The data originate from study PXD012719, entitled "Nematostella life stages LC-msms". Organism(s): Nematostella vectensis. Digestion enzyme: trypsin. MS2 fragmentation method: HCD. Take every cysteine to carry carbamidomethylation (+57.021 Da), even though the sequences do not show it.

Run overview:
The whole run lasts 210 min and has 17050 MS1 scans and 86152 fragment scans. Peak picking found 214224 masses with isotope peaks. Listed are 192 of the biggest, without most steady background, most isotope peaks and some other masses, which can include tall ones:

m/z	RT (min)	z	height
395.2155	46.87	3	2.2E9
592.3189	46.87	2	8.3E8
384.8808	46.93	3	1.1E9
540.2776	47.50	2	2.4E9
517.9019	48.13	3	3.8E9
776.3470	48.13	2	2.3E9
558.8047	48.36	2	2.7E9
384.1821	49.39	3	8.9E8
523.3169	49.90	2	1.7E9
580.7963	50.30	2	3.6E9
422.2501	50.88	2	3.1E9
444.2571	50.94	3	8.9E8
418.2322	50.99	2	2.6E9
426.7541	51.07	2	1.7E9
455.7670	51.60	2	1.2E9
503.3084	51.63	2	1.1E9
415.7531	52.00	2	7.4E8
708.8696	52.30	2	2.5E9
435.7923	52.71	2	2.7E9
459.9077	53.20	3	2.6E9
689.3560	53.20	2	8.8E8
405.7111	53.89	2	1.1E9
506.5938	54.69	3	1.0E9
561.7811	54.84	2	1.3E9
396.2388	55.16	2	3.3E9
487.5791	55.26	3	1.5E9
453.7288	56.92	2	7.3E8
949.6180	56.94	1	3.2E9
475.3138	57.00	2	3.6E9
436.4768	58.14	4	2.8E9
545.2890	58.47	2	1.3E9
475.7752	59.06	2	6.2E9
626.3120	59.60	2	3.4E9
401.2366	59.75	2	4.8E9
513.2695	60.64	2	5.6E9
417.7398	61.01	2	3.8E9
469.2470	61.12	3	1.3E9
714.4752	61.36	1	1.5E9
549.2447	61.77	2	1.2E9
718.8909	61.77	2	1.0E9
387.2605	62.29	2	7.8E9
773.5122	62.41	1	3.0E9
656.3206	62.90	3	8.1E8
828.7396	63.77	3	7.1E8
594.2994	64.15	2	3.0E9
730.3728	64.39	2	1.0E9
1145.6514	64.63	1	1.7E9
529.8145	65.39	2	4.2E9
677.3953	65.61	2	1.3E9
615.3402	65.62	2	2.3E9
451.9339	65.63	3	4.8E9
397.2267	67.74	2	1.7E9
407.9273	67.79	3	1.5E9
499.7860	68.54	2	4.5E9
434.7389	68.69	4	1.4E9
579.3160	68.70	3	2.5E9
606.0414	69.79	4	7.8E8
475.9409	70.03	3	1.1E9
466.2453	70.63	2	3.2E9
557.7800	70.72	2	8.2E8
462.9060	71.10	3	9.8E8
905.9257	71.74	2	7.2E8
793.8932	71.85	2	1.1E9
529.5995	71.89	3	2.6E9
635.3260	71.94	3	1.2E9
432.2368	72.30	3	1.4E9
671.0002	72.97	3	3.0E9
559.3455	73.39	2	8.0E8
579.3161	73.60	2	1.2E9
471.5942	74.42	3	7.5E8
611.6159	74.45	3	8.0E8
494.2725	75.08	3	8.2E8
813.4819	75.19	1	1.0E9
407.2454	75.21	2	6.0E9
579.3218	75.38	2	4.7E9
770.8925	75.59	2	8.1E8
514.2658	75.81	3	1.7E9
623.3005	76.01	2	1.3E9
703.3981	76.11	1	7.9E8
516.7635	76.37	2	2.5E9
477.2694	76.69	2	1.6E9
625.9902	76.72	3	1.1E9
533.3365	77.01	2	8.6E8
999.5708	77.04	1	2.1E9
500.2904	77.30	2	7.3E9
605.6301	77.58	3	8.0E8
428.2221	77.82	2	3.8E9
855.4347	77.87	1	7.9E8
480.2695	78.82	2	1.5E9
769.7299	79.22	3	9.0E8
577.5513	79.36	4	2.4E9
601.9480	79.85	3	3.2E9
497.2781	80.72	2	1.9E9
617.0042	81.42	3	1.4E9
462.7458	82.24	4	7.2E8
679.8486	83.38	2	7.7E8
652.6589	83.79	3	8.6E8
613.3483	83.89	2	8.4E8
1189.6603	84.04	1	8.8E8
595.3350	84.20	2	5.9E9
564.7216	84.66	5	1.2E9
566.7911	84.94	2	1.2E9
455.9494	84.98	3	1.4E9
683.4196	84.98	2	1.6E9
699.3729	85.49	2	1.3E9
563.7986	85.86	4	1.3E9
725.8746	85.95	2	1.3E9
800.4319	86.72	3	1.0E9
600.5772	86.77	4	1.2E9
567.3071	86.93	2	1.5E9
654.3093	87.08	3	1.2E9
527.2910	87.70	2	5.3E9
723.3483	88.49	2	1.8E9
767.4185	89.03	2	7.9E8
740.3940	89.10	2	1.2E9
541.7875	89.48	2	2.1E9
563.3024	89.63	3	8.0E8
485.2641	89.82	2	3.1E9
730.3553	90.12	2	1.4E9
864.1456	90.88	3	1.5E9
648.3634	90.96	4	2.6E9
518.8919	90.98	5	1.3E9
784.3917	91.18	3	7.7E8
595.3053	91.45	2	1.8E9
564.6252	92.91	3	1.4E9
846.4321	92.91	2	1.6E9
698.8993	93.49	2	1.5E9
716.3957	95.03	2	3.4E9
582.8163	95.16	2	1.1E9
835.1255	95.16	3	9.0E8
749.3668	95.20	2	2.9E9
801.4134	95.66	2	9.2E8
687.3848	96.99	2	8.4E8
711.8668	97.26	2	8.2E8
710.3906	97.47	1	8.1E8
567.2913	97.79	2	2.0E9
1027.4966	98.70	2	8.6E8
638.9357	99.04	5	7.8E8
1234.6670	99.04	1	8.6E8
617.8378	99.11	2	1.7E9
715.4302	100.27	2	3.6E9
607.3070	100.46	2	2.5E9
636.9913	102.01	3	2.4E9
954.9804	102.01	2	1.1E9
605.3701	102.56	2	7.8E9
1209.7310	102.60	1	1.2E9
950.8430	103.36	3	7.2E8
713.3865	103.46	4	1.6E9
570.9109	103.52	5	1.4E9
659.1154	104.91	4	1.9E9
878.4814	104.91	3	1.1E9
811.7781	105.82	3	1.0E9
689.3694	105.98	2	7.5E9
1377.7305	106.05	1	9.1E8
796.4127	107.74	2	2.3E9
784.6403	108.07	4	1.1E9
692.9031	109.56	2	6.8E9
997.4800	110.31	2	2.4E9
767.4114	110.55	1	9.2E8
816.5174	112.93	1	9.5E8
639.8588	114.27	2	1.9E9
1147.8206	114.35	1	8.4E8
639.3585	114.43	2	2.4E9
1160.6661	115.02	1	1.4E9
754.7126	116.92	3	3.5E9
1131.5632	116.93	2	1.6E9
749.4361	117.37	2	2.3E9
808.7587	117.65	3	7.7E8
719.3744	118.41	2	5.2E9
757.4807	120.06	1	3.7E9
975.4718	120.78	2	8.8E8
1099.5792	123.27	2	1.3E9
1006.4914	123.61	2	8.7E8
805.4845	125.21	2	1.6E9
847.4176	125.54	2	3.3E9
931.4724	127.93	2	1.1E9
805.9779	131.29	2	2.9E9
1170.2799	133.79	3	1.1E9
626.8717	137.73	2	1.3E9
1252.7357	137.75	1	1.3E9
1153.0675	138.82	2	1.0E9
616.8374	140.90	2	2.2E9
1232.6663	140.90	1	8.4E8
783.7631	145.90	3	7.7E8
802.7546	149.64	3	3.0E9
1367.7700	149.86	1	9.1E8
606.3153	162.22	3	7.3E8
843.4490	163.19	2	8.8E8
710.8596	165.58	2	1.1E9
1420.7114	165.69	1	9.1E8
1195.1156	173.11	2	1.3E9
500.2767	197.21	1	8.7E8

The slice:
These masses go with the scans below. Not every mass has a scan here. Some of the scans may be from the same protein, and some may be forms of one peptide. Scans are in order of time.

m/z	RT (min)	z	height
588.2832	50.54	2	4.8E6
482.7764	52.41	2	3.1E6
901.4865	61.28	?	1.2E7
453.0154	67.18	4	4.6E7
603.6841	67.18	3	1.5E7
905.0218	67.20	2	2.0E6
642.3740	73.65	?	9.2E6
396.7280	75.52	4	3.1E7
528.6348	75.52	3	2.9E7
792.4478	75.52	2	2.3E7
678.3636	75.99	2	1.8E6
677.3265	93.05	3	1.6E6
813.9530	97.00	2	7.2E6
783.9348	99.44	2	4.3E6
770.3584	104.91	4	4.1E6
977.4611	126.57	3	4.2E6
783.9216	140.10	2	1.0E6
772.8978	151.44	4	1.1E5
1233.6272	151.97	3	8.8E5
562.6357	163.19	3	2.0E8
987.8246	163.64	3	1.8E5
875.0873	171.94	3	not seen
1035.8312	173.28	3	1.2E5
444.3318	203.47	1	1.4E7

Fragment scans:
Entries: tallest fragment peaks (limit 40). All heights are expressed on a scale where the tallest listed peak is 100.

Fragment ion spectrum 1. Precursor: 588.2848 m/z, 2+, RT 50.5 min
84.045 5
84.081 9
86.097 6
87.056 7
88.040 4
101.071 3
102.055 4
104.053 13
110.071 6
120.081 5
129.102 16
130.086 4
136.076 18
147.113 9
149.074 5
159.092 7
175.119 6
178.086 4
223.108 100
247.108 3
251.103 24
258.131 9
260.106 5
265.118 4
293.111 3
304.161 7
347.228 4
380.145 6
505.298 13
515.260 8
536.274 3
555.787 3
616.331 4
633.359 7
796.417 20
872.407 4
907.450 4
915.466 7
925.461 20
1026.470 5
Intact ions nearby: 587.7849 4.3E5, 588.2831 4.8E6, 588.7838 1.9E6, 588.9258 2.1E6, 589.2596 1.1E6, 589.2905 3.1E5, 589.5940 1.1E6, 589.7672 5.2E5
Peaks accounted for:
223.108  a2
251.103  b2
796.417  y7
925.461  y8
136.076  imm(Y)
129.102  y1-H2O
505.298  y5
147.113  y1
84.081  imm(K-NH3)
633.359  y6
380.145  b3
84.045  imm(E-H2O)
265.118  int(YE-CO)
347.228  y3
130.086  y1-NH3
102.055  imm(E)
907.450  y8-H2O
616.331  y6-NH3
293.111  int(YE)
101.071  imm(Q)
Candidate: SYEYQGTTVK
Match confidence: 99%
Not ruled out: nothing close
Source protein: Dipeptidyl peptidase 3 (dpp3, A7RZW4)

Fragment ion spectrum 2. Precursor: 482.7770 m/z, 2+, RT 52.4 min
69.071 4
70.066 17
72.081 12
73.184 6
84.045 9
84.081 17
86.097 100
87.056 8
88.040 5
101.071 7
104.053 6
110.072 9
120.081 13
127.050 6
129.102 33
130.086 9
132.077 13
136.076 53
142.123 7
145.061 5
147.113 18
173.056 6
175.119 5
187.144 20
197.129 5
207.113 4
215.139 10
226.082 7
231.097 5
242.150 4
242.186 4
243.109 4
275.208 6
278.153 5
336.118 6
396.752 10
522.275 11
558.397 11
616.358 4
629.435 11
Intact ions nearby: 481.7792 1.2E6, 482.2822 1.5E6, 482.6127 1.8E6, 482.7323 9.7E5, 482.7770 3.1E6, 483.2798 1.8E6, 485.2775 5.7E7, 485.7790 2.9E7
Peaks accounted for:
86.097  imm(L/I)
136.076  imm(Y)
129.102  y1-H2O
147.113  y1
84.081  imm(K-NH3)
629.435  y6
558.397  y5
396.752  y7²⁺
130.086  y1-NH3
336.118  b3
173.056  b2
275.208  y2
88.040  imm(D)
145.061  a2
242.150  int(AGL)
242.186  int(LK)
Candidate: GDYAGLLKK
Match confidence: 99%
Not ruled out: nothing close
Source protein: Dipeptidyl peptidase 3 (dpp3, A7RZW4)

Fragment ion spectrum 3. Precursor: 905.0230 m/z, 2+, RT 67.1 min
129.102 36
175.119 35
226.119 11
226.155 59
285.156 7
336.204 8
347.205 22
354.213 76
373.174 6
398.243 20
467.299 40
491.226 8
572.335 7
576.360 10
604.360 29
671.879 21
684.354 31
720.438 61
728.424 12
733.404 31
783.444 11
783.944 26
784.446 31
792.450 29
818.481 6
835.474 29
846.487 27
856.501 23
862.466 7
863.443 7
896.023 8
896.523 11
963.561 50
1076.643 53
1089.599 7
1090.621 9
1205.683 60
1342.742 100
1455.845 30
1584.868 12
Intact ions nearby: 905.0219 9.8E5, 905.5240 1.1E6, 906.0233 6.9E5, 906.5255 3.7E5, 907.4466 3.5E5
Peaks accounted for:
1342.742  y11
354.213  b3
720.438  y6
1205.683  y10
226.155  b2
1076.643  y9
963.561  y8
467.299  b4
175.119  y1
733.404  b6
784.446  y13-NH3²⁺+i
1455.845  y12
792.450  y13²⁺
604.360  b5
835.474  y7
846.487  b7
783.944  y13-NH3²⁺
856.501  y14²⁺
347.205  y3
671.879  y11²⁺
728.424  y12²⁺
896.523  prec-NH3²⁺
783.444  y13-H2O²⁺
576.360  a5
896.023  prec-H2O²⁺
336.204  b3-H2O
1089.599  b9
Candidate: PKQIHEIKDFLITAR
Match confidence: 99%
Not ruled out: nothing close
Source protein: Large ribosomal subunit protein eL38 (NEMVEDRAFT_v1g226298, A7RKV4)

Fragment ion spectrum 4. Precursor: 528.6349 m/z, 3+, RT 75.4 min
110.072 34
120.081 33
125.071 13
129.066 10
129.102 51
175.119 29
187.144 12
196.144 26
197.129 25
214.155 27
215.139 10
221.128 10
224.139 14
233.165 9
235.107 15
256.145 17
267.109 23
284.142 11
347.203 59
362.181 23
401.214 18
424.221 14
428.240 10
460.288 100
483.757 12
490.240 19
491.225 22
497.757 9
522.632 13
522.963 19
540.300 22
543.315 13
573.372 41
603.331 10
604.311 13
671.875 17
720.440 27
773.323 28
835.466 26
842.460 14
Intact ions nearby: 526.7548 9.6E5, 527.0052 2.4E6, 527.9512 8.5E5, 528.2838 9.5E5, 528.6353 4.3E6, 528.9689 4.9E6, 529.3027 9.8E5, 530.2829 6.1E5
Compared with scan 3, the neutral mass is about 225.15 Da lighter. Shared peaks include that scan's y1, y3, y6, y7 and y11²⁺.
Peaks accounted for:
460.288  y4
347.203  y3
573.372  y5
110.072  imm(H)
120.081  imm(F)
175.119  y1
720.440  y6
214.155  a2
835.466  y7
197.129  int(IT-H2O)
267.109  int(HE)
362.181  b3-NH3
491.225  b4-NH3
522.963  prec-NH3³⁺
490.240  b4-H2O
671.875  y11²⁺
424.221  b7-NH3²⁺
224.139  b2-H2O
604.311  b5-NH3
522.632  prec-H2O³⁺
187.144  int(IT-CO)
215.139  int(IT)
603.331  b5-H2O
497.757  b8-NH3²⁺
Candidate: QIHEIKDFLITAR
Match confidence: 99%
Not ruled out: nothing close
Source protein: Large ribosomal subunit protein eL38 (NEMVEDRAFT_v1g226298, A7RKV4)

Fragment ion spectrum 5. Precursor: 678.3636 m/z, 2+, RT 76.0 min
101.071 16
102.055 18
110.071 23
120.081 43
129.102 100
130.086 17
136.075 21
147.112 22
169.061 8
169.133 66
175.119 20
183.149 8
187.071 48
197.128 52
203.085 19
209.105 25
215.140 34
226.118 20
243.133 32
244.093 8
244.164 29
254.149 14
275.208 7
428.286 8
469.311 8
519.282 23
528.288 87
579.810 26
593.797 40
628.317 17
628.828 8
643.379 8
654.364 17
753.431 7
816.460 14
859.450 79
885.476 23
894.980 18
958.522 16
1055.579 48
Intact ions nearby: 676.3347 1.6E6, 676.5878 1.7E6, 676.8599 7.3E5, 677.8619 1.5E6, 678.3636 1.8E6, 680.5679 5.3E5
Peaks accounted for:
129.102  y1-H2O
528.288  y10²⁺
859.450  y8
1055.579  y10
187.071  b2
519.282  y10-H2O²⁺
147.112  y1
102.055  a1
130.086  y1-NH3
958.522  y9
428.286  y4
169.061  b2-H2O
643.379  y6
Candidate: EGIPVTDTNPLAK at M+1
Match confidence: 99%
Not ruled out: nothing close
Source protein: Huntingtin (NEMVEDRAFT_v1g196942, A7RGU1)

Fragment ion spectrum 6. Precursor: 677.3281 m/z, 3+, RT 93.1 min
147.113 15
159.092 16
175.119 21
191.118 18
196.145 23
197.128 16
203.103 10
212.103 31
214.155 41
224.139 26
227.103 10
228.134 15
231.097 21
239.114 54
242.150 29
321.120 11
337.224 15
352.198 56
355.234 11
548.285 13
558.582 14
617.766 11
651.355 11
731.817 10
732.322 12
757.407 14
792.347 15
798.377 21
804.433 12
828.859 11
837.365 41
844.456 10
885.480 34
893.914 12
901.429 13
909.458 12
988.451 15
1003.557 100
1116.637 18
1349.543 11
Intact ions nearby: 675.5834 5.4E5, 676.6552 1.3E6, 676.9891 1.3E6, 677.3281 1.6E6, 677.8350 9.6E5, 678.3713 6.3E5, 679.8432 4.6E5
Peaks accounted for:
214.155  a2
837.365  y14²⁺
242.150  b2
224.139  b2-H2O
175.119  y1
988.451  y8
337.224  b3-H2O
558.582  y14³⁺
901.429  y7
548.285  y4
909.458  b8
893.914  y15²⁺
732.322  b13-NH3²⁺
828.859  y14-NH3²⁺
355.234  b3
617.766  y10²⁺
1349.543  y11
731.817  y12²⁺
Candidate: QIIPNLDDMSSHEEIMR at M+2
Match confidence: 99%
Not ruled out: nothing close
Source protein: Huntingtin (NEMVEDRAFT_v1g196942, A7RGU1)

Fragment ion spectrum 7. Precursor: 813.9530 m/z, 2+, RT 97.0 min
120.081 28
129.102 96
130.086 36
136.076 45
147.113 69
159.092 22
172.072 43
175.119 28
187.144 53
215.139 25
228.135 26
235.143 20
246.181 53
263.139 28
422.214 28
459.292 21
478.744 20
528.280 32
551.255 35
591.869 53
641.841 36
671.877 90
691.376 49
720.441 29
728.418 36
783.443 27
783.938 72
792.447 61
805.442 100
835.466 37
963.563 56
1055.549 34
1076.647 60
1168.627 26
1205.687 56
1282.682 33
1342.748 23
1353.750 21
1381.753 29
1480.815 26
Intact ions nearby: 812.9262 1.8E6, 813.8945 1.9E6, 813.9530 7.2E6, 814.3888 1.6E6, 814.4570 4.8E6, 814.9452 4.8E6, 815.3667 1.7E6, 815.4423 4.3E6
Relative to scan 4, this peptide measures about 43.01 Da heavier. The peaks in common include scan 4's y1, y6, y7 and y11²⁺.
Peaks accounted for:
805.442  prec-NH3²⁺
671.877  y11²⁺
1076.647  y9
963.563  y8
1205.687  y10
187.144  int(IT-CO)
691.376  b11²⁺
172.072  b1
835.466  y7
728.418  y12²⁺
551.255  b4
1381.753  b11
720.441  y6
422.214  b3
120.081  imm(F)
175.119  y1
215.139  int(IT)
1342.748  y11
1353.750  a11
Candidate: [Carbamyl]-QIHEIKDFLITAR
Match confidence: 90%
Not ruled out: nothing close
Source protein: Large ribosomal subunit protein eL38 (NEMVEDRAFT_v1g226298, A7RKV4)

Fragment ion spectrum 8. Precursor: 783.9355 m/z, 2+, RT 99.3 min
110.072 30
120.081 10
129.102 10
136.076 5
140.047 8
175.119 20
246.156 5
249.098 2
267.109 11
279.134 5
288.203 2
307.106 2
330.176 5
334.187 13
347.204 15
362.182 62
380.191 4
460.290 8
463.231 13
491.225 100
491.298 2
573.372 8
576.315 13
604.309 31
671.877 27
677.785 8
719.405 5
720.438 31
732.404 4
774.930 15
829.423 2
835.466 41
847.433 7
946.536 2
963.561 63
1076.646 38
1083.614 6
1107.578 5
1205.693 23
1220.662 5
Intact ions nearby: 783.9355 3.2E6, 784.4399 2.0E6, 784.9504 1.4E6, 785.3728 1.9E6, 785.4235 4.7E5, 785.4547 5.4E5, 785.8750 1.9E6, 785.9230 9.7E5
Relative to scan 4, the neutral mass is about 17.03 Da lighter. Shared peaks include scan 4's y1, y3, y4, y5, y6, y7 and y11²⁺.
Peaks accounted for:
491.225  b4
963.561  y8
362.182  b3
835.466  y7
1076.646  y9
604.309  b5
720.438  y6
110.072  imm(H)
671.877  y11²⁺
1205.693  y10
175.119  y1
347.204  y3
774.930  prec-H2O²⁺
334.187  a3
576.315  a5
463.231  a4
267.109  int(HE)
120.081  imm(F)
460.290  y4
573.372  y5
847.433  b7
246.156  y2
1220.662  b10
1107.578  b9
330.176  y3-NH3
380.191  int(IHE)
732.404  b6
829.423  b7-H2O
946.536  y8-NH3
249.098  int(HE-H2O)
Candidate: [Gln->pyro-Glu]-QIHEIKDFLITAR
Match confidence: 99%
Not ruled out: nothing close
Source protein: Large ribosomal subunit protein eL38 (NEMVEDRAFT_v1g226298, A7RKV4)

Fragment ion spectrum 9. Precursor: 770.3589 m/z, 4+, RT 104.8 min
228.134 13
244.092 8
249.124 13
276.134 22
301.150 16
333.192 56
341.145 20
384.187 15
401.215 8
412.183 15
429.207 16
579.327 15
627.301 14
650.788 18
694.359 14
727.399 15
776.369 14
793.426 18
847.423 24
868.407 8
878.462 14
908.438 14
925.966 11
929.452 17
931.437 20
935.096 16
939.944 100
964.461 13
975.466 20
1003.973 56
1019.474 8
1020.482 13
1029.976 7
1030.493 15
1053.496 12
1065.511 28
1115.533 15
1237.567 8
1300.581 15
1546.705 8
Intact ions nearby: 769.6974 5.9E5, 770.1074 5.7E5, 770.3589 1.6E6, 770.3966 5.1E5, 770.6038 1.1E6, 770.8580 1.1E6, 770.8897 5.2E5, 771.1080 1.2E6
Peaks accounted for:
1065.511  y19²⁺
276.134  b3
929.452  y9
964.461  y17²⁺
1029.976  y18²⁺
Candidate: GFASNENEVAMLDHYVHSFTTGSVEAHK at M+1
Match confidence: 55%
Not ruled out: nothing close
Source protein: Dipeptidyl peptidase 3 (dpp3, A7RZW4), if the peptide is right

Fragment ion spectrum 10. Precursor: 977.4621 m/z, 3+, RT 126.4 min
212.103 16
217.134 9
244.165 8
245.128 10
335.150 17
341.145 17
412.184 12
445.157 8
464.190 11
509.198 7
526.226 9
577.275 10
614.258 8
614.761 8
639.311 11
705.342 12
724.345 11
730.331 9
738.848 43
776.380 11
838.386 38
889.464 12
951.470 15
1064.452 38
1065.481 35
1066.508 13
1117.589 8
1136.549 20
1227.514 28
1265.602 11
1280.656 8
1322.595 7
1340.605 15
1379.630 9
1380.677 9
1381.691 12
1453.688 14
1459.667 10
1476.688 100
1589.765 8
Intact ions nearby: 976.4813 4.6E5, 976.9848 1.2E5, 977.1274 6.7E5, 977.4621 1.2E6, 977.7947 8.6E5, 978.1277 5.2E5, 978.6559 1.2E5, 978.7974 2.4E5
Peaks accounted for:
1476.688  y12
738.848  y12²⁺
838.386  y6
1136.549  y9
341.145  int(PNE)
335.150  y2
212.103  int(PN)
951.470  y7
412.184  int(PNEA)
639.311  int(PNEANI)
1265.602  y10
464.190  y3
724.345  y5
577.275  y4
1459.667  y12-NH3
526.226  int(PNEAN)
730.331  y12-NH3²⁺
1379.630  y11
1589.765  y13
614.761  b10²⁺
Candidate: [Carbamyl]-AESDFDKTQYIIPNEANINFLECR
Match confidence: 75%
Not ruled out: AESDFDK[Carbamyl]TQYIIPNEANINFLECR (confidence 5%)
Source protein: Dipeptidyl peptidase 3 (dpp3, A7RZW4)

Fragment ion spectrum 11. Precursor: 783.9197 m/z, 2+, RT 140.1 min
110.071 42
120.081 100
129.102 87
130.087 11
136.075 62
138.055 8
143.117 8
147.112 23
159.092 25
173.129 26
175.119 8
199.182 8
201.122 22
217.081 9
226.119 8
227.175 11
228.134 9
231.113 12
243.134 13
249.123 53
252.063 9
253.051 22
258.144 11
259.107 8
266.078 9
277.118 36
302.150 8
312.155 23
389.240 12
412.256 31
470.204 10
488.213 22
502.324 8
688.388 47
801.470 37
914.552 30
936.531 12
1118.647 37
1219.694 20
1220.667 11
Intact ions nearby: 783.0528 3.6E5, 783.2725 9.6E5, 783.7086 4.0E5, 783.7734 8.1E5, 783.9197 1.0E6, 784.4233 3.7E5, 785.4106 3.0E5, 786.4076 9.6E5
Peaks accounted for:
120.081  imm(F)
129.102  y1-H2O
249.123  a2
688.388  y6
1118.647  y10
801.470  y7
277.118  b2
914.552  y8
147.112  y1
488.213  b5-H2O
1219.694  y11
243.134  int(EL)
389.240  y3
130.087  y1-NH3
258.144  y2-H2O
227.175  int(LL)
199.182  int(LL-CO)
259.107  b2-H2O
502.324  y4
Candidate: EFATGFLLGELLEK
Match confidence: 90%
Not ruled out: nothing close
Source protein: Calponin-homology (CH) domain-containing protein (NEMVEDRAFT_v1g137747, A7SYA2)

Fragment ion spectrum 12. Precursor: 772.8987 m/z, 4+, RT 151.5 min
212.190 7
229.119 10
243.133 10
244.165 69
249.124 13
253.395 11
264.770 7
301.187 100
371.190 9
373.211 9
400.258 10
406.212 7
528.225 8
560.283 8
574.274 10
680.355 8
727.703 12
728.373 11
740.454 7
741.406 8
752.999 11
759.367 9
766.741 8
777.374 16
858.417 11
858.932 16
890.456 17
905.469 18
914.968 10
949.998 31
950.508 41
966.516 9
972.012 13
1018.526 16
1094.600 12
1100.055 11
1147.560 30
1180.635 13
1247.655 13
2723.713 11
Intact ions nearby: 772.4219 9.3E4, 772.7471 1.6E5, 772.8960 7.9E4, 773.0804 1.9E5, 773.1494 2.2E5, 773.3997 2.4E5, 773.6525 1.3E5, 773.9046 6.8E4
Peaks accounted for:
244.165  y2
1147.560  b10
890.456  b8
777.374  b7
1018.526  b9
1180.635  y10
858.417  y14²⁺
1100.055  y18²⁺
914.968  y15²⁺
400.258  y7²⁺
574.274  b10²⁺
371.190  int(IQE)
759.367  b7-H2O
Candidate: KFLGEDSIQELIDFCLSYMSNIKIPK
Match confidence: 90%
Not ruled out: nothing close
Source protein: Phosphomannomutase (NEMVEDRAFT_v1g159761, A7RKH5)

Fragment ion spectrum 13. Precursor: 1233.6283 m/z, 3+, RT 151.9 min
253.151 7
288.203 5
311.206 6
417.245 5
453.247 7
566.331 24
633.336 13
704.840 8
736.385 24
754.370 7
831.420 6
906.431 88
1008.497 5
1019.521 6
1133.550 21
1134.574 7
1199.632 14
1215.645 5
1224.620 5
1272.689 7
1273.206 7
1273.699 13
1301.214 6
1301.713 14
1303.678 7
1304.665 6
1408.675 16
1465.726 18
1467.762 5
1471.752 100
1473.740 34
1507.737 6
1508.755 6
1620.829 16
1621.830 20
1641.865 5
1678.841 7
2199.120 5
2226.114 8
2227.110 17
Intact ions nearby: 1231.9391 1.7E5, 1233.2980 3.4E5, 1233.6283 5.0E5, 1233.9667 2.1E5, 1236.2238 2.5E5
Peaks accounted for:
1471.752  y13
906.431  y7
736.385  y13²⁺
566.331  int(PAGINI)
1133.550  y9
1621.830  b14+i
2227.110  b21+i
1620.829  b14
1408.675  b12
633.336  b5
2226.114  b21
704.840  b12²⁺
754.370  b13²⁺
453.247  int(PAGIN)
1303.678  y11
1019.521  y8
1507.737  b13
417.245  y3
288.203  y2
1641.865  y15
Candidate: DTFLRPDFTSLDVLGFGSSGIPAGINIPNYDEIR at M+2
Match confidence: 90%
Not ruled out: nothing close
Source protein: Dipeptidyl peptidase 3 (dpp3, A7RZW4)

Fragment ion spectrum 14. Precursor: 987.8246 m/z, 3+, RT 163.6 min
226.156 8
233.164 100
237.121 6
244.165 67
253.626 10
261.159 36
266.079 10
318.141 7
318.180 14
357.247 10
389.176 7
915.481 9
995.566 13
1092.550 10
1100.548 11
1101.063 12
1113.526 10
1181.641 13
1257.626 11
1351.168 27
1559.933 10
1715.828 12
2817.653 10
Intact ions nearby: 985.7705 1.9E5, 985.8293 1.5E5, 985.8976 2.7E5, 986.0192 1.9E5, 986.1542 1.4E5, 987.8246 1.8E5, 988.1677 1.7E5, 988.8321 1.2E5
Peaks accounted for:
233.164  a2
244.165  y2
261.159  b2
1351.168  y23²⁺
318.180  b3
1715.828  y14
1100.548  y18²⁺
357.247  y3
226.156  y2-H2O
Candidate: FLGEDSIQ[Deamidated]ELIDFCLSYMSNIKIPK
Match confidence: 50%
Not ruled out: FLGEDSIQELIDFCLSYMSN[Deamidated]IKIPK (confidence 25%)
Source protein: Phosphomannomutase (NEMVEDRAFT_v1g159761, A7RKH5), if the peptide is right

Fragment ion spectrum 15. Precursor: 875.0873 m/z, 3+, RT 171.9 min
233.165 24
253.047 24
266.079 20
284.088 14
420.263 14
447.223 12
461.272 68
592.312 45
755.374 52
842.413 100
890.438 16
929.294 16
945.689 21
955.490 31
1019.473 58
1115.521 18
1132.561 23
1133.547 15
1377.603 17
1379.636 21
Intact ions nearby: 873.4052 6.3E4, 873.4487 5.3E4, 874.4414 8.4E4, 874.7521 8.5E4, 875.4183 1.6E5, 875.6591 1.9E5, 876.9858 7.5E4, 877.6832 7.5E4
Peaks accounted for:
842.413  y7
461.272  y4
1019.473  b9
755.374  y6
592.312  y5
955.490  y8
233.165  a2
1132.561  b10
1115.521  y9
447.223  b4
Candidate: FLGEDSIQELIDFCLSYMSNIK at M+1
Match confidence: 99%
Not ruled out: nothing close
Source protein: Phosphomannomutase (NEMVEDRAFT_v1g159761, A7RKH5)

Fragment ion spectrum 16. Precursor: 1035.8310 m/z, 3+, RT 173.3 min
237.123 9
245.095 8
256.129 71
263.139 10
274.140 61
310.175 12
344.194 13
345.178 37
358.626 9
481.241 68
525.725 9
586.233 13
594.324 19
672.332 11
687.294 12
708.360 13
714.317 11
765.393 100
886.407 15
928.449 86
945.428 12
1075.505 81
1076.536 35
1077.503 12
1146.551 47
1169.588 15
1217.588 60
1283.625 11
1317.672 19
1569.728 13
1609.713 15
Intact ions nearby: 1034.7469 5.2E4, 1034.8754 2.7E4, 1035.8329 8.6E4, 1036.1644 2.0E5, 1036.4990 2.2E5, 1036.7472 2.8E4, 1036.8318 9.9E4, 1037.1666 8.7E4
Peaks accounted for:
765.393  y7
928.449  y8
1075.505  y9
256.129  b3-H2O
481.241  y4
274.140  b3
1217.588  y11
1146.551  y10
345.178  b4
594.324  y5
708.360  y6
586.233  int(PTEEE)
310.175  y2
672.332  b7
263.139  int(YV)
Candidate: SSVAPTEEEFTSFLTYVAAFYGNIGNYK
Match confidence: 90%
Not ruled out: nothing close
Source protein: Dipeptidyl peptidase 3 (dpp3, A7RZW4)

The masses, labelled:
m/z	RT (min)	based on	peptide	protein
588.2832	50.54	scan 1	SYEYQGTTVK	dpp3
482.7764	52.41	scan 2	GDYAGLLKK	dpp3
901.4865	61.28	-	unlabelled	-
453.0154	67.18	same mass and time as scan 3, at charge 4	PKQIHEIKDFLITAR	Large ribosomal subunit protein eL38 (A7RKV4)
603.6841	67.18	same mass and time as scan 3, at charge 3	PKQIHEIKDFLITAR	Large ribosomal subunit protein eL38 (A7RKV4)
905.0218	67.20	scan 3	PKQIHEIKDFLITAR	Large ribosomal subunit protein eL38 (A7RKV4)
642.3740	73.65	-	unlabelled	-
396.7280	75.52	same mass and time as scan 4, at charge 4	QIHEIKDFLITAR	Large ribosomal subunit protein eL38 (A7RKV4)
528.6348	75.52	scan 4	QIHEIKDFLITAR	Large ribosomal subunit protein eL38 (A7RKV4)
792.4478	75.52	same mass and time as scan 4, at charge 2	QIHEIKDFLITAR	Large ribosomal subunit protein eL38 (A7RKV4)
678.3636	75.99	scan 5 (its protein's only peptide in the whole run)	EGIPVTDTNPLAK at M+1	Huntingtin (A7RGU1) (rests on one peptide)
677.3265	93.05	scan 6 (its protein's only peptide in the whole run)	QIIPNLDDMSSHEEIMR at M+2	Huntingtin (A7RGU1) (rests on one peptide)
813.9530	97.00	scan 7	[Carbamyl]-QIHEIKDFLITAR	Large ribosomal subunit protein eL38 (A7RKV4)
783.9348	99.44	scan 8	[Gln->pyro-Glu]-QIHEIKDFLITAR	Large ribosomal subunit protein eL38 (A7RKV4)
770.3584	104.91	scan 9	GFASNENEVAMLDHYVHSFTTGSVEAHK at M+1 (uncertain)	dpp3, if the peptide is right
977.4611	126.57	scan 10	[Carbamyl]-AESDFDKTQYIIPNEANINFLECR (site uncertain)	dpp3
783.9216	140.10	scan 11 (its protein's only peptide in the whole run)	EFATGFLLGELLEK	Calponin-homology (CH) domain-containing protein (A7SYA2) (rests on one peptide)
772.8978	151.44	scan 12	KFLGEDSIQELIDFCLSYMSNIKIPK	Phosphomannomutase (A7RKH5)
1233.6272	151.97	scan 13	DTFLRPDFTSLDVLGFGSSGIPAGINIPNYDEIR at M+2	dpp3
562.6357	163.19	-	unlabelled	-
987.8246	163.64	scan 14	FLGEDSIQ[Deamidated]ELIDFCLSYMSNIKIPK (only a guess)	Phosphomannomutase (A7RKH5), if the peptide is right
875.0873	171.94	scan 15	FLGEDSIQELIDFCLSYMSNIK at M+1	Phosphomannomutase (A7RKH5)
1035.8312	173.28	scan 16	SSVAPTEEEFTSFLTYVAAFYGNIGNYK	dpp3
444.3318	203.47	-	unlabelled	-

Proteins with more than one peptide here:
- Scans 1, 2, 10, 13 and 16: 5 peptides of Dipeptidyl peptidase 3 (dpp3, A7RZW4). These scans cover residues 2-25, 87-114, 247-256, 260-268 and 377-410 of its 729 residues. Scan 9 may belong here too.
- Scans 3, 4, 7 and 8: 2 peptides of Large ribosomal subunit protein eL38 (NEMVEDRAFT_v1g226298, A7RKV4). These scans cover residues 2-16 of its 70 residues.
- Scans 5 and 6: 2 peptides of Huntingtin (NEMVEDRAFT_v1g196942, A7RGU1). These scans cover residues 21-33 and 253-269 of its 2788 residues.
- Scans 12 and 15: 2 peptides of Phosphomannomutase (NEMVEDRAFT_v1g159761, A7RKH5). These scans cover residues 93-118 of its 250 residues. Scan 14 may belong here too.